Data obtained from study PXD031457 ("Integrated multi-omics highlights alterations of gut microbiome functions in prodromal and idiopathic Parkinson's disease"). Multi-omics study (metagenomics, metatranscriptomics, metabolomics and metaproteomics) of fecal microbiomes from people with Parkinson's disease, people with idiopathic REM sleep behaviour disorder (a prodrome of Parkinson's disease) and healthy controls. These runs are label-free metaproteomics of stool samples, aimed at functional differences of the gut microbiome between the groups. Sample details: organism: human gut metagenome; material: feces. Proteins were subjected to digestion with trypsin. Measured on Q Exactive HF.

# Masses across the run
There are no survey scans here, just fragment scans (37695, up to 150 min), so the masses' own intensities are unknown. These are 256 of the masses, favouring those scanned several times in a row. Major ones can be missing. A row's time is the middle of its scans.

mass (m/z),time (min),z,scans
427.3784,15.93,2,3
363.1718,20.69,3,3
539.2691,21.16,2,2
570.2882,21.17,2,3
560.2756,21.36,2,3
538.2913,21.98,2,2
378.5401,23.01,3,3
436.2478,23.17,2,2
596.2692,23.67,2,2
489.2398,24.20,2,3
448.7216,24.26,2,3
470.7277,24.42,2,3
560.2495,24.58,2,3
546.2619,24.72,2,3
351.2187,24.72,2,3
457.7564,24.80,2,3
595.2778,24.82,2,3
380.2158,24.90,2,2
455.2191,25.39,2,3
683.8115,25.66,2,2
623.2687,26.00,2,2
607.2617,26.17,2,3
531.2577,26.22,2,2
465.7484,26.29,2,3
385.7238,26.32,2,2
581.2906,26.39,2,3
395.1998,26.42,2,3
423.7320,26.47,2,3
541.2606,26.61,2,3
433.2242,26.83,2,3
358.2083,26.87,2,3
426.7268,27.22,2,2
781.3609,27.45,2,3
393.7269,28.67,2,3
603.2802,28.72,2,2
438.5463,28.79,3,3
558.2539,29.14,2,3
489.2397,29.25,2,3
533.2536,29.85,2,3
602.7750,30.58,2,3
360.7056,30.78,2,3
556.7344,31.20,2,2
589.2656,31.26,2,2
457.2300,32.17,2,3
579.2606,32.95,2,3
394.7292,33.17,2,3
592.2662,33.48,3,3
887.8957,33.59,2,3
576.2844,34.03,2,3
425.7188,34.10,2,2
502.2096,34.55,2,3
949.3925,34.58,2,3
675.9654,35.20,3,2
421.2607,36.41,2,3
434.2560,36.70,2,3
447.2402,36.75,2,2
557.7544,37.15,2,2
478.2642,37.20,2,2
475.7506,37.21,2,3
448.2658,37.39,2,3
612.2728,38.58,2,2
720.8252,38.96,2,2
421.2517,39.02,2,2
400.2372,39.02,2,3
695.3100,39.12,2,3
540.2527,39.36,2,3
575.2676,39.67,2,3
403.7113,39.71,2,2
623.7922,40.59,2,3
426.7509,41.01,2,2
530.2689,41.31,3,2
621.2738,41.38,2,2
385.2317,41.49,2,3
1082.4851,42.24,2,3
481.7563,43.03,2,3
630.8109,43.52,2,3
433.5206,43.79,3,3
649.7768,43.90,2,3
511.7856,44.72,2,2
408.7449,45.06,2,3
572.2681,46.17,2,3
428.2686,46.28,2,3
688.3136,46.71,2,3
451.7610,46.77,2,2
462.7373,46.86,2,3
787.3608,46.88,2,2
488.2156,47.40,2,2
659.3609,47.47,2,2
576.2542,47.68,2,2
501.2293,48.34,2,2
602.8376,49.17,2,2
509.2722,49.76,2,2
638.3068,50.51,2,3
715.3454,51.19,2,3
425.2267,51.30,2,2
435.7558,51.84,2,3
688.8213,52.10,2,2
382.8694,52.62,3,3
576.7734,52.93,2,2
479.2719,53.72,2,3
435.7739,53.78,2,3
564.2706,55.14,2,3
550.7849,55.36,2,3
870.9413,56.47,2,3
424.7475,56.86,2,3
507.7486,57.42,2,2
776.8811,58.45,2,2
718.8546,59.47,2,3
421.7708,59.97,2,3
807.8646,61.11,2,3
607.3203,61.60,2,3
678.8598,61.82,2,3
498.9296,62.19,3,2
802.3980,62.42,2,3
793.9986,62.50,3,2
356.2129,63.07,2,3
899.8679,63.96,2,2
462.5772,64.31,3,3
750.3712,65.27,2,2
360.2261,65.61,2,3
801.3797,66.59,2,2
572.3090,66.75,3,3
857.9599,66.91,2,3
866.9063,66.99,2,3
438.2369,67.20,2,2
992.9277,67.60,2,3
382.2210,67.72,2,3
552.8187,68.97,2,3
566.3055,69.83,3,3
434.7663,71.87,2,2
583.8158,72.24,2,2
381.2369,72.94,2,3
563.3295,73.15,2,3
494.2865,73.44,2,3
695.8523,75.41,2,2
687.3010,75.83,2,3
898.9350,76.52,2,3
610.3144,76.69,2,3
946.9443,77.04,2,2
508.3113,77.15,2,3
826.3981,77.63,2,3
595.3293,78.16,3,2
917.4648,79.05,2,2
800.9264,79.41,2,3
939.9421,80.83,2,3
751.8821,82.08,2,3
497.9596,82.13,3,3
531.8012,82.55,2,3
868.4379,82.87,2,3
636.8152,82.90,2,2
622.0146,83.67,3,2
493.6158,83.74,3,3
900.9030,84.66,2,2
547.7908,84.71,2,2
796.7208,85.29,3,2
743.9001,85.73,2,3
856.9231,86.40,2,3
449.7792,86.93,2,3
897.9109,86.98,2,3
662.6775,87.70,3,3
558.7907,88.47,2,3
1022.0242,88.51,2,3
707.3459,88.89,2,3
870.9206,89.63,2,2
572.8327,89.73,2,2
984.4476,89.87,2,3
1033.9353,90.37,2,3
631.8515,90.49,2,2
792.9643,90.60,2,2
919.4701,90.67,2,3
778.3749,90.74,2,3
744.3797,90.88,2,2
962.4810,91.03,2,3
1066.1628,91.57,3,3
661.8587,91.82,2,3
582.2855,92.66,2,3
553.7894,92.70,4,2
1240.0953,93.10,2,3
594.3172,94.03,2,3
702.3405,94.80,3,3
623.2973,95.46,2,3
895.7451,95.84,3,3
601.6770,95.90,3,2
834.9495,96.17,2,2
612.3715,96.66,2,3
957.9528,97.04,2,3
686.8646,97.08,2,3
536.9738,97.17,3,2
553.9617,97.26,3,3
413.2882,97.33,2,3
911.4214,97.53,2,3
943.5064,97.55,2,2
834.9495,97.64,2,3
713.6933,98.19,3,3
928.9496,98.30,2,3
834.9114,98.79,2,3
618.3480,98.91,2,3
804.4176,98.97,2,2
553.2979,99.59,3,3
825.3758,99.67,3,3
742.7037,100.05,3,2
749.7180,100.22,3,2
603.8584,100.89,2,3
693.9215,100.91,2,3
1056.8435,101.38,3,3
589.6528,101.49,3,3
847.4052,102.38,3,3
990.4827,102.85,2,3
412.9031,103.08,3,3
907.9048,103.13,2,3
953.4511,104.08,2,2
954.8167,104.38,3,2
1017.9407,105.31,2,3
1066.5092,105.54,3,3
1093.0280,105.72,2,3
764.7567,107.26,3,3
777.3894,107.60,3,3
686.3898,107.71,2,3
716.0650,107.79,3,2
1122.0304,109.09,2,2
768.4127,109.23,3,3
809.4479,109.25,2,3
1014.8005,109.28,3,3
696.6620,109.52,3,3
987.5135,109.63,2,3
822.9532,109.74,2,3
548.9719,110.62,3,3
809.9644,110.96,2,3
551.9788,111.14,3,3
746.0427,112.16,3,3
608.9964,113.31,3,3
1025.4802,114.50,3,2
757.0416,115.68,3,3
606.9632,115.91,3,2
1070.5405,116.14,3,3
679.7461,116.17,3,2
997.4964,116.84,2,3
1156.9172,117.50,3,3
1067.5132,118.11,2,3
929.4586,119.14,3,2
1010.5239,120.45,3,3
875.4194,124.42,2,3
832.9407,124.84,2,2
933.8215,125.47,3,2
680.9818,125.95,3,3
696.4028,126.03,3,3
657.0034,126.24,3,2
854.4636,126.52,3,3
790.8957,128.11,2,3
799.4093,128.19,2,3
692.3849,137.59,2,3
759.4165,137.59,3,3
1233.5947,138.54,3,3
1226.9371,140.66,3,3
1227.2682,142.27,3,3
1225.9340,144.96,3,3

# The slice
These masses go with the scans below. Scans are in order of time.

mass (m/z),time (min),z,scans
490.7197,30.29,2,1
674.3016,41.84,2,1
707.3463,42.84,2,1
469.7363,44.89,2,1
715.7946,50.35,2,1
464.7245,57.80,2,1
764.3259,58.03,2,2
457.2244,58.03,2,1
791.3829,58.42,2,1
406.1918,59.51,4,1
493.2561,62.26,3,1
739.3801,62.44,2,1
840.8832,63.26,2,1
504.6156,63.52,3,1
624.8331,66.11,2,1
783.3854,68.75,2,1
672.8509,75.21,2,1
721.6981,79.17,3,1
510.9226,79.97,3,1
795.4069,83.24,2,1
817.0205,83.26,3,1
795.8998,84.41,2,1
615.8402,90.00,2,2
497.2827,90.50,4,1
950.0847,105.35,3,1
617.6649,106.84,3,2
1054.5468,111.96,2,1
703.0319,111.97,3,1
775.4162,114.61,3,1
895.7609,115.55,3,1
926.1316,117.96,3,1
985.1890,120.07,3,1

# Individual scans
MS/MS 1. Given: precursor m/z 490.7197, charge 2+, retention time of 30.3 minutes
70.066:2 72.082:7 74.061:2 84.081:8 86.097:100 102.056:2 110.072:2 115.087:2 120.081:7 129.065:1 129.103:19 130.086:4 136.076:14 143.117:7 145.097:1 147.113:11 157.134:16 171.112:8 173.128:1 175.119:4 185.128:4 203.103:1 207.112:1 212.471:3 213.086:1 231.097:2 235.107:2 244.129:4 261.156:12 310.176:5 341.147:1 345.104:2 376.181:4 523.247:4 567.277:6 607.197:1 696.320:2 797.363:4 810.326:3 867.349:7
Interpreted peaks:
147.113 → y1
261.156 → y2
376.181 → y3
523.247 → y4
810.326 → y7
867.349 → y8
171.112 → b2
129.103 → y1-H2O
130.086 → y1-NH3
244.129 → y2-NH3
143.117 → a2
345.104 → internal GGDD
84.081 → Imm-K-NH3
86.097 → Imm-L/I
120.081 → Imm-F
Candidate peptides:
* LGGDDFDNK (0.99)

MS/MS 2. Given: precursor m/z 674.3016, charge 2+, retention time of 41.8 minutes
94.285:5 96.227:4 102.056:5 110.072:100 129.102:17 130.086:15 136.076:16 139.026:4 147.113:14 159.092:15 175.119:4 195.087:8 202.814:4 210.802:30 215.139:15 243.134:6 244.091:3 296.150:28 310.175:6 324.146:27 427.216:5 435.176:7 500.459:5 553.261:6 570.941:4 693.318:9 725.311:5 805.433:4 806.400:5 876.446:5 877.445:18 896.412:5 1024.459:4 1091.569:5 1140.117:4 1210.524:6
Interpreted peaks:
147.113 → y1
310.175 → y2
553.261 → y4
725.311 → y6
1024.459 → y9
324.146 → b2
129.102 → y1-H2O
130.086 → y1-NH3
435.176 → b3-H2O
296.150 → a2
244.091 → internal DQ
102.056 → Imm-E
110.072 → Imm-H
136.076 → Imm-Y
159.092 → Imm-W
Candidate peptides:
* HWEAVGDDQYK (0.99)

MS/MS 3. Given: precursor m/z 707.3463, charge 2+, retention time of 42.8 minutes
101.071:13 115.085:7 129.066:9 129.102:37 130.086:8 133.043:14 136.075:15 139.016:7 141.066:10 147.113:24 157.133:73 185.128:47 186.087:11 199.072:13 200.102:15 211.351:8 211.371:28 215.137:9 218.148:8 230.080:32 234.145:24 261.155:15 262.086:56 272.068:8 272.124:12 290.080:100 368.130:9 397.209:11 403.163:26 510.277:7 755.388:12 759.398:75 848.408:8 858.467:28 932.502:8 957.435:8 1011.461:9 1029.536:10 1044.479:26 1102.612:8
Interpreted peaks:
147.113 → y1
234.145 → y2
397.209 → y3
755.388 → y7
957.435 → y9
1044.479 → y10
185.128 → b2
129.102 → y1-H2O
130.086 → y1-NH3
157.133 → a2
101.071 → Imm-Q
136.075 → Imm-Y
Candidate peptides:
* ALGQSSDSSALYSK (0.99)

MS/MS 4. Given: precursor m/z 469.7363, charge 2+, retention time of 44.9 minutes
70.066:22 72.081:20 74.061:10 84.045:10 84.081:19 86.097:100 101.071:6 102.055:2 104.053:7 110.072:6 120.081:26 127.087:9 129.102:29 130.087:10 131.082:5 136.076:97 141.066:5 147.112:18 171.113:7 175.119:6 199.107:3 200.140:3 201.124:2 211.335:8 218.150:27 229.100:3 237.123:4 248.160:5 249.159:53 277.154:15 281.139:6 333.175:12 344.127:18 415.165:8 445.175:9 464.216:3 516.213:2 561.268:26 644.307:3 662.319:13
Interpreted peaks:
147.112 → y1
218.150 → y2
333.175 → y3
464.216 → y4
561.268 → y5
281.139 → y5++
662.319 → y6
277.154 → b2
129.102 → y1-H2O
130.087 → y1-NH3
200.140 → y2-H2O
201.124 → y2-NH3
644.307 → y6-H2O
249.159 → a2
171.113 → internal TP-CO
199.107 → internal TP
229.100 → internal PM
344.127 → internal PMD
415.165 → internal PMDA
445.175 → internal TPMD
70.066 → Imm-P
74.061 → Imm-T
84.081 → Imm-K-NH3
86.097 → Imm-L/I
104.053 → Imm-M
136.076 → Imm-Y
Candidate peptides:
* LYTPMDAK (0.98)

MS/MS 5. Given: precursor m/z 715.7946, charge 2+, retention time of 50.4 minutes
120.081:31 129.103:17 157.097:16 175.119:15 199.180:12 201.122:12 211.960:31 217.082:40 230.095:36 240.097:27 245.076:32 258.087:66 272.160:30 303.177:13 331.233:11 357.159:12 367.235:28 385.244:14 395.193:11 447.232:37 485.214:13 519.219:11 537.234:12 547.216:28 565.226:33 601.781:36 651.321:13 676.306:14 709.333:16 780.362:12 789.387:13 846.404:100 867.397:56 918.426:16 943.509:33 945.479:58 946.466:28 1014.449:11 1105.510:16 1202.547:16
Interpreted peaks:
175.119 → y1
303.177 → y3
709.333 → y6
780.362 → y7
867.397 → y8
1014.449 → y9
245.076 → b2
217.082 → a2
120.081 → Imm-F
Candidate peptides:
* DEGDFSAENYAGR (0.99)

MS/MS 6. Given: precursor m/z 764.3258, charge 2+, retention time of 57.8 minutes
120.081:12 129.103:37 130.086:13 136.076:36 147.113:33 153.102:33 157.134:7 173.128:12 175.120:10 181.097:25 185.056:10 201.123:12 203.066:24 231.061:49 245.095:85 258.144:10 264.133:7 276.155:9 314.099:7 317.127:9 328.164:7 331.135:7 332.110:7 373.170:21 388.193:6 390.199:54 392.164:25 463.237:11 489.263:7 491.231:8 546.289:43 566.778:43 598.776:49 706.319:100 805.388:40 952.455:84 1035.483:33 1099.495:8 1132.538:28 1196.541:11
Interpreted peaks:
147.113 → y1
276.155 → y2
390.199 → y3
489.263 → y4
546.289 → y5
706.319 → y6
805.388 → y7
952.455 → y8
1099.495 → y9
1196.541 → y10
598.776 → y10++
231.061 → b2
332.110 → b3
129.103 → y1-H2O
130.086 → y1-NH3
258.144 → y2-H2O
373.170 → y3-NH3
566.778 → y10-CH4SO++
314.099 → b3-H2O
203.066 → a2
245.095 → internal PM[+15.9949]
317.127 → internal VC[+57.0215]G
392.164 → internal PM[+15.9949]F
491.231 → internal PM[+15.9949]FV
120.081 → Imm-F
Candidate peptides:
* DDTPM[+15.9949]FVC[+57.0215]GVNEK (0.99)

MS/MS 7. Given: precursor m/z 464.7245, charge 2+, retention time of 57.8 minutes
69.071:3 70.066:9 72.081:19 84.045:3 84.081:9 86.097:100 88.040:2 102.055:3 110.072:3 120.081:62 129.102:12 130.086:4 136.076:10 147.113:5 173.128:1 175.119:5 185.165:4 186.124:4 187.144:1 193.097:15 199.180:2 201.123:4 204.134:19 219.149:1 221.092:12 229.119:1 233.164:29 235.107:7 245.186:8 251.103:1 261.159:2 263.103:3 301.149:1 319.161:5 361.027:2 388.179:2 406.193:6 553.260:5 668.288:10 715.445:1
Interpreted peaks:
147.113 → y1
204.134 → y2
319.161 → y3
406.193 → y4
553.260 → y5
668.288 → y6
261.159 → b2
129.102 → y1-H2O
130.086 → y1-NH3
186.124 → y2-H2O
301.149 → y3-H2O
388.179 → y4-H2O
233.164 → a2
201.123 → internal ID-CO
229.119 → internal ID
235.107 → internal FS
263.103 → internal DF
84.081 → Imm-K-NH3
86.097 → Imm-L/I
88.040 → Imm-D
120.081 → Imm-F
Candidate peptides:
* FIDFSDGK (0.98)

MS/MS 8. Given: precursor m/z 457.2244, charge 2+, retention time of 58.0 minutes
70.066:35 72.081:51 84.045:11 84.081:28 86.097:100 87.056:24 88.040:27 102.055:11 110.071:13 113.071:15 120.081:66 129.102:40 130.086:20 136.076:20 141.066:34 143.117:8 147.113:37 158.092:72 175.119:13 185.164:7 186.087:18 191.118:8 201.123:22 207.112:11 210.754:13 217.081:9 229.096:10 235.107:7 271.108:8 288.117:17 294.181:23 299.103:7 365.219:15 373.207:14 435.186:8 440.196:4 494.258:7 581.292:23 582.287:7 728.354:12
Interpreted peaks:
147.113 → y1
294.181 → y2
365.219 → y3
494.258 → y4
581.292 → y5
728.354 → y6
186.087 → b2
129.102 → y1-H2O
130.086 → y1-NH3
87.056 → a1
158.092 → a2
288.117 → internal SEA
435.186 → internal AFSE
84.045 → Imm-E-H2O
84.081 → Imm-K-NH3
102.055 → Imm-E
120.081 → Imm-F
Candidate peptides:
* NAFSEAFK (0.99)

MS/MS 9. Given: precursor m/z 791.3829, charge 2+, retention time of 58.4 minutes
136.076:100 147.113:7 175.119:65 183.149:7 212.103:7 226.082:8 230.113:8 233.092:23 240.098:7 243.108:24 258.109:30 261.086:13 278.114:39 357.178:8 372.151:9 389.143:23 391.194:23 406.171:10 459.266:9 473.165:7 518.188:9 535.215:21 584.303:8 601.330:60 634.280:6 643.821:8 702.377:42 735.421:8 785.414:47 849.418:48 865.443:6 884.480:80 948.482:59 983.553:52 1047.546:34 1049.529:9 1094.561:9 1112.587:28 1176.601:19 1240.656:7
Interpreted peaks:
175.119 → y1
391.194 → y3
601.330 → y5
702.377 → y6
849.418 → y7
948.482 → y8
1047.546 → y9
1176.601 → y10
278.114 → b2
406.171 → b3
535.215 → b4
634.280 → b5
584.303 → y5-NH3
785.414 → y7-CH4SO
884.480 → y8-CH4SO
983.553 → y9-CH4SO
1112.587 → y10-CH4SO
1240.656 → y11-CH4SO
643.821 → y11-H2O++
261.086 → b2-NH3
389.143 → b3-NH3
518.188 → b4-NH3
230.113 → internal QE-CO
240.098 → internal QE-H2O
243.108 → internal NQ
258.109 → internal QE
357.178 → internal QEV
372.151 → internal NQE
136.076 → Imm-Y
Candidate peptides:
* YNQEVVM[+15.9949]TPITDR (0.99)

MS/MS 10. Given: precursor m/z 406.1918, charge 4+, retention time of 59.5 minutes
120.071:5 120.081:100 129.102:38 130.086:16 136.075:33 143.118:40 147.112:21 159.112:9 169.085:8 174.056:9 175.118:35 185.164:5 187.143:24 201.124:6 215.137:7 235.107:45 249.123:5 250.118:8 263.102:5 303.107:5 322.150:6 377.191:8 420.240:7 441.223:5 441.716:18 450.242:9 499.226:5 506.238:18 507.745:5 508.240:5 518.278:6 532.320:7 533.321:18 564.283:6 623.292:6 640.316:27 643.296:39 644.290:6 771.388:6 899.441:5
Interpreted peaks:
175.118 → y1
377.191 → y3
506.238 → y4
643.296 → y5
322.150 → y5++
771.388 → y6
899.441 → y7
507.745 → y8++
564.283 → y9++
623.292 → b10++
441.223 → y7-H2O++
441.716 → y7-NH3++
499.226 → y8-NH3++
187.143 → internal TL-CO
215.137 → internal TL
235.107 → internal DF-CO
249.123 → internal FT
263.102 → internal DF
120.081 → Imm-F
Candidate peptides:
* MDFTLDQKHEMAR (0.99)

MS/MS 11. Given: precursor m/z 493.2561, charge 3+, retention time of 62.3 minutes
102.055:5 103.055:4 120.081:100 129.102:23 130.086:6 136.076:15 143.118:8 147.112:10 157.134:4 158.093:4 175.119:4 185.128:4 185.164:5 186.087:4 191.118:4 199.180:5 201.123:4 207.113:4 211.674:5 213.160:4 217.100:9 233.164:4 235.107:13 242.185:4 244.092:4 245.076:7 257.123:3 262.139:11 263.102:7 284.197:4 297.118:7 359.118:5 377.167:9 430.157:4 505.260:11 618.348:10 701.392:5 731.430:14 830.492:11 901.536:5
Interpreted peaks:
147.112 → y1
262.139 → y2
377.167 → y3
505.260 → y4
618.348 → y5
731.430 → y6
830.492 → y7
901.536 → y8
263.102 → b2
129.102 → y1-H2O
130.086 → y1-NH3
235.107 → a2
158.093 → internal NA-CO
185.164 → internal VI-CO
186.087 → internal NA
213.160 → internal VI
242.185 → internal IK
244.092 → internal EN
245.076 → internal DE
257.123 → internal NAA
284.197 → internal AVI
359.118 → internal DEN
430.157 → internal DENA
102.055 → Imm-E
120.081 → Imm-F
Candidate peptides:
* FDENAAVIIKDDK (0.99)

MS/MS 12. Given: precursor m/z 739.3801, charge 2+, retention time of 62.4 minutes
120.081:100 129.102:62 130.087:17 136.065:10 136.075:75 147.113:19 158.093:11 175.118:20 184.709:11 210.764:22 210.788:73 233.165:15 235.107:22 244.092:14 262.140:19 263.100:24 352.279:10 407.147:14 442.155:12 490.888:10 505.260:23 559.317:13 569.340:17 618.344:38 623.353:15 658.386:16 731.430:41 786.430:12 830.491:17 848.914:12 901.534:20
Same neutral mass as scan 11, at another charge and at about the same time. Recurring here: that scan's b2, y1, y2, y4, y5, y6, y7 and y8.
Interpreted peaks:
147.113 → y1
262.140 → y2
505.260 → y4
618.344 → y5
731.430 → y6
830.491 → y7
901.534 → y8
263.100 → b2
129.102 → y1-H2O
130.087 → y1-NH3
235.107 → a2
244.092 → internal EN
120.081 → Imm-F
Candidate peptides:
* FDENAAVIIKDDK (0.99)

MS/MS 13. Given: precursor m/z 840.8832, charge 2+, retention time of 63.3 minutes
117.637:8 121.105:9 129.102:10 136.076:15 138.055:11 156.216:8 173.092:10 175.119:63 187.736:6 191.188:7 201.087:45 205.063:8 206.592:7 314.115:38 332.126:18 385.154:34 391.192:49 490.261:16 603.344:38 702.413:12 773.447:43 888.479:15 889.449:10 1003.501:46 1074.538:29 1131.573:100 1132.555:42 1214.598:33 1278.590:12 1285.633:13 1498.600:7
Interpreted peaks:
175.119 → y1
391.192 → y3
490.261 → y4
603.344 → y5
702.413 → y6
773.447 → y7
888.479 → y8
1003.501 → y9
1074.538 → y10
1278.590 → y12
201.087 → b2
332.126 → b3
1214.598 → y12-CH4SO
1285.633 → y13-CH4SO
314.115 → b3-H2O
385.154 → b4-H2O
173.092 → a2
205.063 → internal M[+15.9949]G
Candidate peptides:
* EAMAM[+15.9949]GADDAVLVTDR (0.99)

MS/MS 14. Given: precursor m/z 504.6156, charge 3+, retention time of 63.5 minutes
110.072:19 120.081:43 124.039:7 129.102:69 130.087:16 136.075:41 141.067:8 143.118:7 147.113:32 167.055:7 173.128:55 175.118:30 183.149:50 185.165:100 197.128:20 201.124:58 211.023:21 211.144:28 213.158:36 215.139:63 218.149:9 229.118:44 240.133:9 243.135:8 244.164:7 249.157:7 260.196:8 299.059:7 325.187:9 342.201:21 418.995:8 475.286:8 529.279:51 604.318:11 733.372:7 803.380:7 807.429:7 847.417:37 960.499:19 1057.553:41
Interpreted peaks:
147.113 → y1
218.149 → y2
475.286 → y4
733.372 → y6
847.417 → y7
960.499 → y8
1057.553 → y9
529.279 → y9++
213.158 → b2
342.201 → b3
129.102 → y1-H2O
130.087 → y1-NH3
201.124 → y2-NH3
185.165 → a2
183.149 → internal LP-CO
211.144 → internal LP
215.139 → internal EL-CO
229.118 → internal VE
243.135 → internal EL
325.187 → internal PLN
Candidate peptides:
* IVELPLNEEEKAK (0.99)

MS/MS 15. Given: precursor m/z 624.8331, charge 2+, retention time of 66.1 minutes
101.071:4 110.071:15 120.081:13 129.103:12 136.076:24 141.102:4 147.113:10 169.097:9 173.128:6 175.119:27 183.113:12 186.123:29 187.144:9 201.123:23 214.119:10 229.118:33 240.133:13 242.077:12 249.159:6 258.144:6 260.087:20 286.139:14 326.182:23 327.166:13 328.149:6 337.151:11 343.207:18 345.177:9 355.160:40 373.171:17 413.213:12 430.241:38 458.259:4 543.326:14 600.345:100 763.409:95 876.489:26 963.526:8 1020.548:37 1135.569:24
Interpreted peaks:
175.119 → y1
343.207 → y3
430.241 → y4
543.326 → y5
600.345 → y6
763.409 → y7
876.489 → y8
963.526 → y9
1020.548 → y10
1135.569 → y11
229.118 → b2
286.139 → b3
373.171 → b4
326.182 → y3-NH3
413.213 → y4-NH3
355.160 → b4-H2O
201.123 → a2
258.144 → a3
345.177 → a4
141.102 → internal PA-CO
169.097 → internal PA
242.077 → internal DGS-H2O
260.087 → internal DGS
136.076 → Imm-Y
Candidate peptides:
* IDGSLYGISPAR (0.99)

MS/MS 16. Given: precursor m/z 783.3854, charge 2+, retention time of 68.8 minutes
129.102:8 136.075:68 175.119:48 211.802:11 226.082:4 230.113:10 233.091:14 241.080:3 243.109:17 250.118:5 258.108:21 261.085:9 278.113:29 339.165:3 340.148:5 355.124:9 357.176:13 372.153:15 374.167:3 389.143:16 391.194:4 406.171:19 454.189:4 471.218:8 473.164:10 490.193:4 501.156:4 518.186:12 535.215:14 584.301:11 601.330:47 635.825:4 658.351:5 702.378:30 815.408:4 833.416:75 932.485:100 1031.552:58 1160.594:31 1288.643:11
Against scan 9, this peptide measures about 15.99 Da lighter. Recurring here: that scan's b2, b3, b4, y1, y3, y5 and y6. Shifted by that mass: that scan's y7 to 833.416, y8 to 932.485, y9 to 1031.552, y10 to 1160.594.
Interpreted peaks:
175.119 → y1
391.194 → y3
601.330 → y5
702.378 → y6
833.416 → y7
932.485 → y8
1031.552 → y9
1160.594 → y10
1288.643 → y11
278.113 → b2
406.171 → b3
535.215 → b4
374.167 → y3-NH3
584.301 → y5-NH3
815.408 → y7-H2O
635.825 → y11-H2O++
261.085 → b2-NH3
389.143 → b3-NH3
518.186 → b4-NH3
250.118 → a2
230.113 → internal QE-CO
243.109 → internal NQ
258.108 → internal QE
339.165 → internal QEV-H2O
357.176 → internal QEV
372.153 → internal NQE
471.218 → internal NQEV
136.075 → Imm-Y
Candidate peptides:
* YNQEVVMTPITDR (0.99)

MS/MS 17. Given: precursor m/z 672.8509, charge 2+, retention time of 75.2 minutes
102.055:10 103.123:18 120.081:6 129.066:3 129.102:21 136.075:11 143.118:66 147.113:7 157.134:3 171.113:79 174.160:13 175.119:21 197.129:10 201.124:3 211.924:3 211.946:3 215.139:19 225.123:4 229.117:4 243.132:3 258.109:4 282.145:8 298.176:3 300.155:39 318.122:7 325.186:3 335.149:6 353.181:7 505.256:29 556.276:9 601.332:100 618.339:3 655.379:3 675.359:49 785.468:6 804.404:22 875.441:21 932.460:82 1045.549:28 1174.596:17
Interpreted peaks:
175.119 → y1
335.149 → y2
505.256 → y4
618.339 → y5
675.359 → y6
804.404 → y7
875.441 → y8
932.460 → y9
1045.549 → y10
1174.596 → y11
171.113 → b2
300.155 → b3
318.122 → y2-NH3
282.145 → b3-H2O
143.118 → a2
129.066 → internal GA
201.124 → internal VE-CO
215.139 → internal EL-CO
225.123 → internal EL-H2O
229.117 → internal VE
243.132 → internal EL
258.109 → internal GAE
102.055 → Imm-E
Candidate peptides:
* AVELGAEGIGLC[+57.0215]R (0.99)

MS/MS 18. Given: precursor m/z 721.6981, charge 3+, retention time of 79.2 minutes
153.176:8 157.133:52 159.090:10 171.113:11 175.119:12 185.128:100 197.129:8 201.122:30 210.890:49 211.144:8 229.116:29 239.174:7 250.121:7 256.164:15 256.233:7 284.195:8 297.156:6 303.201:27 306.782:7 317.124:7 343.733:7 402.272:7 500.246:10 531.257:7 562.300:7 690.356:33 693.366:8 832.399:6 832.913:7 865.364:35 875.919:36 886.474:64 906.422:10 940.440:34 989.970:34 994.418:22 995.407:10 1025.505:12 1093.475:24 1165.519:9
Interpreted peaks:
303.201 → y3
402.272 → y4
562.300 → y5
690.356 → y7
886.474 → y9
693.366 → y13++
832.399 → y15++
875.919 → y16++
940.440 → y17++
989.970 → y18++
1025.505 → y19++
185.128 → b2
284.195 → b3
157.133 → a2
171.113 → internal AV
197.129 → internal PV
201.122 → internal VE-CO
229.116 → internal VE
256.164 → internal VGV
317.124 → internal C[+57.0215]VG
500.246 → internal DDRI
Candidate peptides:
* IAVESYDDRIDPVGAC[+57.0215]VGVK (0.99)

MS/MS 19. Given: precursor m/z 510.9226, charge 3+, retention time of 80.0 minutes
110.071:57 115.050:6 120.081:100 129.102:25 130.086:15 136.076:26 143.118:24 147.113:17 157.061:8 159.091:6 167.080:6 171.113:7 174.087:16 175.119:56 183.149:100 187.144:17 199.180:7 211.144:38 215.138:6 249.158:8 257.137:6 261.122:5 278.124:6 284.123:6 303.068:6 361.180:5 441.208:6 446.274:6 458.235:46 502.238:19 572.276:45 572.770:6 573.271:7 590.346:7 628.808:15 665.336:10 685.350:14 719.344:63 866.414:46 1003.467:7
Interpreted peaks:
175.119 → y1
361.180 → y3
458.235 → y4
572.276 → y5
719.344 → y6
866.414 → y7
1003.467 → y8
502.238 → y8++
211.144 → b2
665.336 → b6
441.208 → y4-NH3
278.124 → y5-NH3++
183.149 → a2
143.118 → internal IG-CO
171.113 → internal IG
284.123 → internal PAD
110.071 → Imm-H
120.081 → Imm-F
Candidate peptides:
* PLIGM[+15.9949]HFFNPADR (0.99)

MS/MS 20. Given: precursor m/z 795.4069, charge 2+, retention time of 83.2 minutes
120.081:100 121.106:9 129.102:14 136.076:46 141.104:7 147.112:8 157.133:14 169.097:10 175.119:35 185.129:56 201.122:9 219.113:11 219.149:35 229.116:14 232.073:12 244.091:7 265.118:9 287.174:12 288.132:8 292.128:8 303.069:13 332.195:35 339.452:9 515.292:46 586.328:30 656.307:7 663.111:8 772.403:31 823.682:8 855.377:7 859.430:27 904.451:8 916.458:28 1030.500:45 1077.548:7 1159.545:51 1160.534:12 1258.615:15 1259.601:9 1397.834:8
Interpreted peaks:
175.119 → y1
515.292 → y5
586.328 → y6
772.403 → y7
859.430 → y8
916.458 → y9
1030.500 → y10
1159.545 → y11
1258.615 → y12
185.129 → b2
332.195 → b3
157.133 → a2
169.097 → internal AP
201.122 → internal VE-CO
219.113 → internal AF
229.116 → internal VE
244.091 → internal EN
120.081 → Imm-F
Candidate peptides:
* IAFVENGSWAPTAAR (0.99)

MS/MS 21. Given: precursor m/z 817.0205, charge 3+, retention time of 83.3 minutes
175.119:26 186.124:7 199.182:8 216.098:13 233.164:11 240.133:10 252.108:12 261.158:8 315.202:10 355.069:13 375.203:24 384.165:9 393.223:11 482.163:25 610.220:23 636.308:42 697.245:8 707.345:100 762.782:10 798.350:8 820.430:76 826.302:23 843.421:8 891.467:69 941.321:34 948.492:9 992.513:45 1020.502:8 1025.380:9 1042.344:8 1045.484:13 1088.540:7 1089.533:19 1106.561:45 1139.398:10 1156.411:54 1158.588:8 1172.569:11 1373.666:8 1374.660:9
Interpreted peaks:
175.119 → y1
393.223 → y3
636.308 → y5
707.345 → y6
820.430 → y7
891.467 → y8
992.513 → y9
1106.561 → y10
252.108 → b2
482.163 → b4
610.220 → b5
826.302 → b7
941.321 → b8
1156.411 → b10
1088.540 → y10-H2O
1089.533 → y10-NH3
216.098 → internal QS
Candidate peptides:
* HNDDQSEDTNWNTAIANEAFR selected as M+1 (0.99)

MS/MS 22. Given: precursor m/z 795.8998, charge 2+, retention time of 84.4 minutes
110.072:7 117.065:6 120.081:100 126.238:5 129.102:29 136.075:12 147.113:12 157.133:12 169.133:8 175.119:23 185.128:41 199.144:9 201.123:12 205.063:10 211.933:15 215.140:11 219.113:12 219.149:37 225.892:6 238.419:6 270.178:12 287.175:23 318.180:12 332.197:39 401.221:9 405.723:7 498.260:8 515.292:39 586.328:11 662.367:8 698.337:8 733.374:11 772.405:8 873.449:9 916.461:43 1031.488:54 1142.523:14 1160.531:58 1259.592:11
Compared with scan 20, the neutral mass is about 0.99 Da heavier. The peaks in common include scan 20's b2, b3, y1, y5, y6, y7 and y9. Moved by the same mass: that scan's y10 to 1031.488, y11 to 1160.531, y12 to 1259.592.
Interpreted peaks:
175.119 → y1
515.292 → y5
586.328 → y6
772.405 → y7
916.461 → y9
1031.488 → y10
1160.531 → y11
1259.592 → y12
185.128 → b2
332.197 → b3
498.260 → y5-NH3
1142.523 → y11-H2O
157.133 → a2
219.113 → internal AF
318.180 → internal AFV
120.081 → Imm-F
Candidate peptides:
* IAFVEN[+0.9840]GSWAPTAAR (0.99)

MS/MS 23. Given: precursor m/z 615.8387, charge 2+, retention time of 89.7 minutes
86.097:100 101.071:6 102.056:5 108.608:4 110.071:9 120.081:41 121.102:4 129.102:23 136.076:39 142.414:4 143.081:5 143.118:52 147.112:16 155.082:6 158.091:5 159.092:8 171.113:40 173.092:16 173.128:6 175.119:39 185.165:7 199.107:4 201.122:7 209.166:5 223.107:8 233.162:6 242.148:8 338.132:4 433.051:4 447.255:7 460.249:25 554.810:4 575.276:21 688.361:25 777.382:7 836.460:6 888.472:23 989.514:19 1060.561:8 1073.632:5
Interpreted peaks:
175.119 → y1
460.249 → y4
575.276 → y5
688.361 → y6
888.472 → y8
989.514 → y9
1060.561 → y10
171.113 → b2
242.148 → b3
158.091 → y1-NH3
143.118 → a2
155.082 → internal AT-H2O
173.092 → internal AT
173.128 → internal SL-CO
201.122 → internal SL
86.097 → Imm-L/I
Candidate peptides:
* GIATSLIDLGDR (0.99)

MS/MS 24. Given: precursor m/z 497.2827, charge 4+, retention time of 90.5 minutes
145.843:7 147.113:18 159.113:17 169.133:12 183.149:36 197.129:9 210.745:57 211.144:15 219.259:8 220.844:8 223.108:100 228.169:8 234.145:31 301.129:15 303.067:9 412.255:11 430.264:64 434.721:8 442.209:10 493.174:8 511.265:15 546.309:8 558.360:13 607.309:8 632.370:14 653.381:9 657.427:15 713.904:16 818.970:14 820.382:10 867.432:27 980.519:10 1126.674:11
Interpreted peaks: none
Candidate peptides: unassigned

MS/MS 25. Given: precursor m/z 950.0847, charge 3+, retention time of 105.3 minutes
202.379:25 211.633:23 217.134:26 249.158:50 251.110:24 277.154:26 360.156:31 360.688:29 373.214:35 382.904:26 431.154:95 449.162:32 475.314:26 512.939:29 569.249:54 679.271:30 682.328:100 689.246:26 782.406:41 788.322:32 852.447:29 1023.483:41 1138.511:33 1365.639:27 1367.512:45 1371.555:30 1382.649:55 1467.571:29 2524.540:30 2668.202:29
Interpreted peaks:
569.249 → y4
682.328 → y5
852.447 → y7
1023.483 → y9
1138.511 → y10
1382.649 → y12
449.162 → b4
679.271 → b6
1367.512 → b12
1365.639 → y12-NH3
431.154 → b4-H2O
360.156 → internal PFD
Candidate peptides:
* [-17.0265]-QSYSMVDDTHYGVPFDNGAVIAC[+57.0215]YR (0.90)

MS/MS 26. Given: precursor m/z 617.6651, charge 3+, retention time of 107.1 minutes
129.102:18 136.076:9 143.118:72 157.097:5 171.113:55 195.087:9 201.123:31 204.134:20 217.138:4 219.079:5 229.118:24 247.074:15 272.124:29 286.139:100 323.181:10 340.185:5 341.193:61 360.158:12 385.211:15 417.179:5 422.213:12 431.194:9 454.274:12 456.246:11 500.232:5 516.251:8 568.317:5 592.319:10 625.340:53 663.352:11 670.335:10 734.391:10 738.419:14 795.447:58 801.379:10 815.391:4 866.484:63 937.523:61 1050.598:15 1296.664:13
Interpreted peaks:
204.134 → y2
341.193 → y3
454.274 → y4
568.317 → y5
625.340 → y6
738.419 → y7
795.447 → y8
866.484 → y9
937.523 → y10
1050.598 → y11
1296.664 → y13
171.113 → b2
286.139 → b3
456.246 → b5
670.335 → b7
801.379 → b8
129.102 → y1-H2O
323.181 → y3-H2O
143.118 → a2
157.097 → internal GV
195.087 → internal HG
201.123 → internal DL-CO
219.079 → internal DM-CO
229.118 → internal DL
247.074 → internal DM
272.124 → internal GVD
360.158 → internal DML
422.213 → internal GNIH
431.194 → internal DMLA
Candidate peptides:
* VADLGVDMLAAGIGNIHGK (0.99)

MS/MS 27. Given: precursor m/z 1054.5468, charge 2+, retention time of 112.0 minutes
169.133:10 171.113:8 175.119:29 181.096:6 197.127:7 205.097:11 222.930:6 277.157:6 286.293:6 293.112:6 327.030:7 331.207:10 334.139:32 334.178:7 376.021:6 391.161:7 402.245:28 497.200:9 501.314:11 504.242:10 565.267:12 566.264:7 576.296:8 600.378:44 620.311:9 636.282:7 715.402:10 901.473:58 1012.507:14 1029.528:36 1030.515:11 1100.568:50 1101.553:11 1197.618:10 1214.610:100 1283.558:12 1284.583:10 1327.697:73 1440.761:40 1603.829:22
Interpreted peaks:
175.119 → y1
331.207 → y3
402.245 → y4
501.314 → y5
600.378 → y6
715.402 → y7
901.473 → y9
1029.528 → y10
1100.568 → y11
1214.610 → y12
1327.697 → y13
1440.761 → y14
1603.829 → y15
171.113 → b2
504.242 → b5
1012.507 → y10-NH3
205.097 → internal FG
293.112 → internal EY
334.139 → internal FGE
497.200 → internal FGEY
Candidate peptides:
* GIFGEYLLNAQGEDVVAGVR selected as M+1 (0.99)

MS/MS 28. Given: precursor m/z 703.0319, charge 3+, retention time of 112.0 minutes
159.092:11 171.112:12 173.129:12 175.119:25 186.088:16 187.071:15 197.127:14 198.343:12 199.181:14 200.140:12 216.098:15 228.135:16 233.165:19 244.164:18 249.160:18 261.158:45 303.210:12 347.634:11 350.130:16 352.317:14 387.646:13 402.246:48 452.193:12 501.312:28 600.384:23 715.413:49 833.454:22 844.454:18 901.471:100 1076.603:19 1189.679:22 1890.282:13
Interpreted peaks:
175.119 → y1
402.246 → y4
501.312 → y5
600.384 → y6
715.413 → y7
844.454 → y8
901.471 → y9
171.112 → b2
186.088 → internal NA
187.071 → internal GE
200.140 → internal LN-CO
228.135 → internal LN
233.165 → internal IF-CO
261.158 → internal IF
Candidate peptides:
* GIFGEYLLNAQGEDVVAGVR (0.90)

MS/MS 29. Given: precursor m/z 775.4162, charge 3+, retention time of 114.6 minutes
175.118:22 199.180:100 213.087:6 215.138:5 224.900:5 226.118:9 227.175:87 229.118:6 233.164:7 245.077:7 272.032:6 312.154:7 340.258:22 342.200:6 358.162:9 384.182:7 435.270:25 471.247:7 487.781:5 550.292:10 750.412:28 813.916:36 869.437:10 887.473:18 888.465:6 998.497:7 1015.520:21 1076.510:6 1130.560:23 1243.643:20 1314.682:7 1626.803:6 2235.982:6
Interpreted peaks:
175.118 → y1
435.270 → y3
550.292 → y4
750.412 → y6
887.473 → y7
1015.520 → y8
1130.560 → y9
1243.643 → y10
1314.682 → y11
1626.803 → y14
813.916 → y14++
227.175 → b2
340.258 → b3
998.497 → y8-NH3
869.437 → y15-H2O++
199.180 → a2
229.118 → internal LD
245.077 → internal DE
342.200 → internal LLD
358.162 → internal LDE
471.247 → internal LLDE
Candidate peptides:
* ILLLDEPTNALDQHSIDLFR selected as M+1 (0.99)

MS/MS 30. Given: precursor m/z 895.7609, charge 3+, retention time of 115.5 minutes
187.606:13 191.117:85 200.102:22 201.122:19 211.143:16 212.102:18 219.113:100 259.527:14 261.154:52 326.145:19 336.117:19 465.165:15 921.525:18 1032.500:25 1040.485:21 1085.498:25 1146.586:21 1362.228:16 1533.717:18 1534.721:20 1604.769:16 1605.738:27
Interpreted peaks:
261.154 → y3
1032.500 → y9
1533.717 → y13
1604.769 → y14
219.113 → b2
191.117 → a2
200.102 → internal AQ
336.117 → internal DGY
1534.721 → y13 isotope
Candidate peptides:
* AFAQVDGYEVALC[+57.0215]DIKQEWAEGGK selected as M+1 (0.60)

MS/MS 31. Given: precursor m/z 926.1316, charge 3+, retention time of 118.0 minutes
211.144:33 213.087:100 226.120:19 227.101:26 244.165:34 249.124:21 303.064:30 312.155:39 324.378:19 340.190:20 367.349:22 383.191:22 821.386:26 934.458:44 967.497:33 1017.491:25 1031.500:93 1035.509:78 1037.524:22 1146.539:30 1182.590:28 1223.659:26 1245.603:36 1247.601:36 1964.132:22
Interpreted peaks:
244.165 → y2
1031.500 → y9
1146.539 → y10
1245.603 → y11
821.386 → b7
934.458 → b8
1035.509 → b9
1247.601 → b11
1017.491 → b9-H2O
211.144 → internal PL
213.087 → internal PD
227.101 → internal PE
312.155 → internal PDV
383.191 → internal PDVA
Candidate peptides:
* YPLADFNITPDVAIVDPELAETM[+15.9949]PK selected as M+1 (0.60)
* YPLADFNITPDVAIVDP[+15.9949]ELAETMPK selected as M+1 (0.25)

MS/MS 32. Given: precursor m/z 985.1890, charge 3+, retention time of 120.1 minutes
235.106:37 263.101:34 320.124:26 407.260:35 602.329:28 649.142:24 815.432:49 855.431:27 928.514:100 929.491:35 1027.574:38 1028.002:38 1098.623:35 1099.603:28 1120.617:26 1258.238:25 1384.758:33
Interpreted peaks:
602.329 → y5
815.432 → y7
928.514 → y8
1027.574 → y9
1098.623 → y10
1384.758 → y13
263.101 → b2
320.124 → b3
855.431 → b8
235.106 → a2
Candidate peptides:
* DFGEPPLVTPSSQIVGTQAVLNVLQGER selected as M+2 (0.90)

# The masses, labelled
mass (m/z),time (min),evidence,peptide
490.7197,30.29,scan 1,LGGDDFDNK
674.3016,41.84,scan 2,HWEAVGDDQYK
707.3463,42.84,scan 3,ALGQSSDSSALYSK
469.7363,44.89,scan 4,LYTPMDAK
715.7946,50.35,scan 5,DEGDFSAENYAGR
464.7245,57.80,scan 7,FIDFSDGK
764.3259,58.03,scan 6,DDTPM[+15.9949]FVC[+57.0215]GVNEK
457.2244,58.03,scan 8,NAFSEAFK
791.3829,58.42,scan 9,YNQEVVM[+15.9949]TPITDR
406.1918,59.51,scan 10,MDFTLDQKHEMAR
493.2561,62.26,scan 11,FDENAAVIIKDDK
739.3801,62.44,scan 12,FDENAAVIIKDDK
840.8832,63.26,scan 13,EAMAM[+15.9949]GADDAVLVTDR
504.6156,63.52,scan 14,IVELPLNEEEKAK
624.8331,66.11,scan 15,IDGSLYGISPAR
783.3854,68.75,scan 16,YNQEVVMTPITDR
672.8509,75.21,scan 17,AVELGAEGIGLC[+57.0215]R
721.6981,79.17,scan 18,IAVESYDDRIDPVGAC[+57.0215]VGVK
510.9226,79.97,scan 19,PLIGM[+15.9949]HFFNPADR
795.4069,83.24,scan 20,IAFVENGSWAPTAAR
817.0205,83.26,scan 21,HNDDQSEDTNWNTAIANEAFR selected as M+1
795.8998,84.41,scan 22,IAFVEN[+0.9840]GSWAPTAAR
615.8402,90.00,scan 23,GIATSLIDLGDR
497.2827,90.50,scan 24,no label
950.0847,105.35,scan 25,[-17.0265]-QSYSMVDDTHYGVPFDNGAVIAC[+57.0215]YR
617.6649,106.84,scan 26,VADLGVDMLAAGIGNIHGK
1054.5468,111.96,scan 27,GIFGEYLLNAQGEDVVAGVR selected as M+1
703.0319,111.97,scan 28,GIFGEYLLNAQGEDVVAGVR
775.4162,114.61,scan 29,ILLLDEPTNALDQHSIDLFR selected as M+1
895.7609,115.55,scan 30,AFAQVDGYEVALC[+57.0215]DIKQEWAEGGK selected as M+1 (uncertain)
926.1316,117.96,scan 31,YPLADFNITPDVAIVDPELAETM[+15.9949]PK selected as M+1 (site uncertain)
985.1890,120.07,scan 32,DFGEPPLVTPSSQIVGTQAVLNVLQGER selected as M+2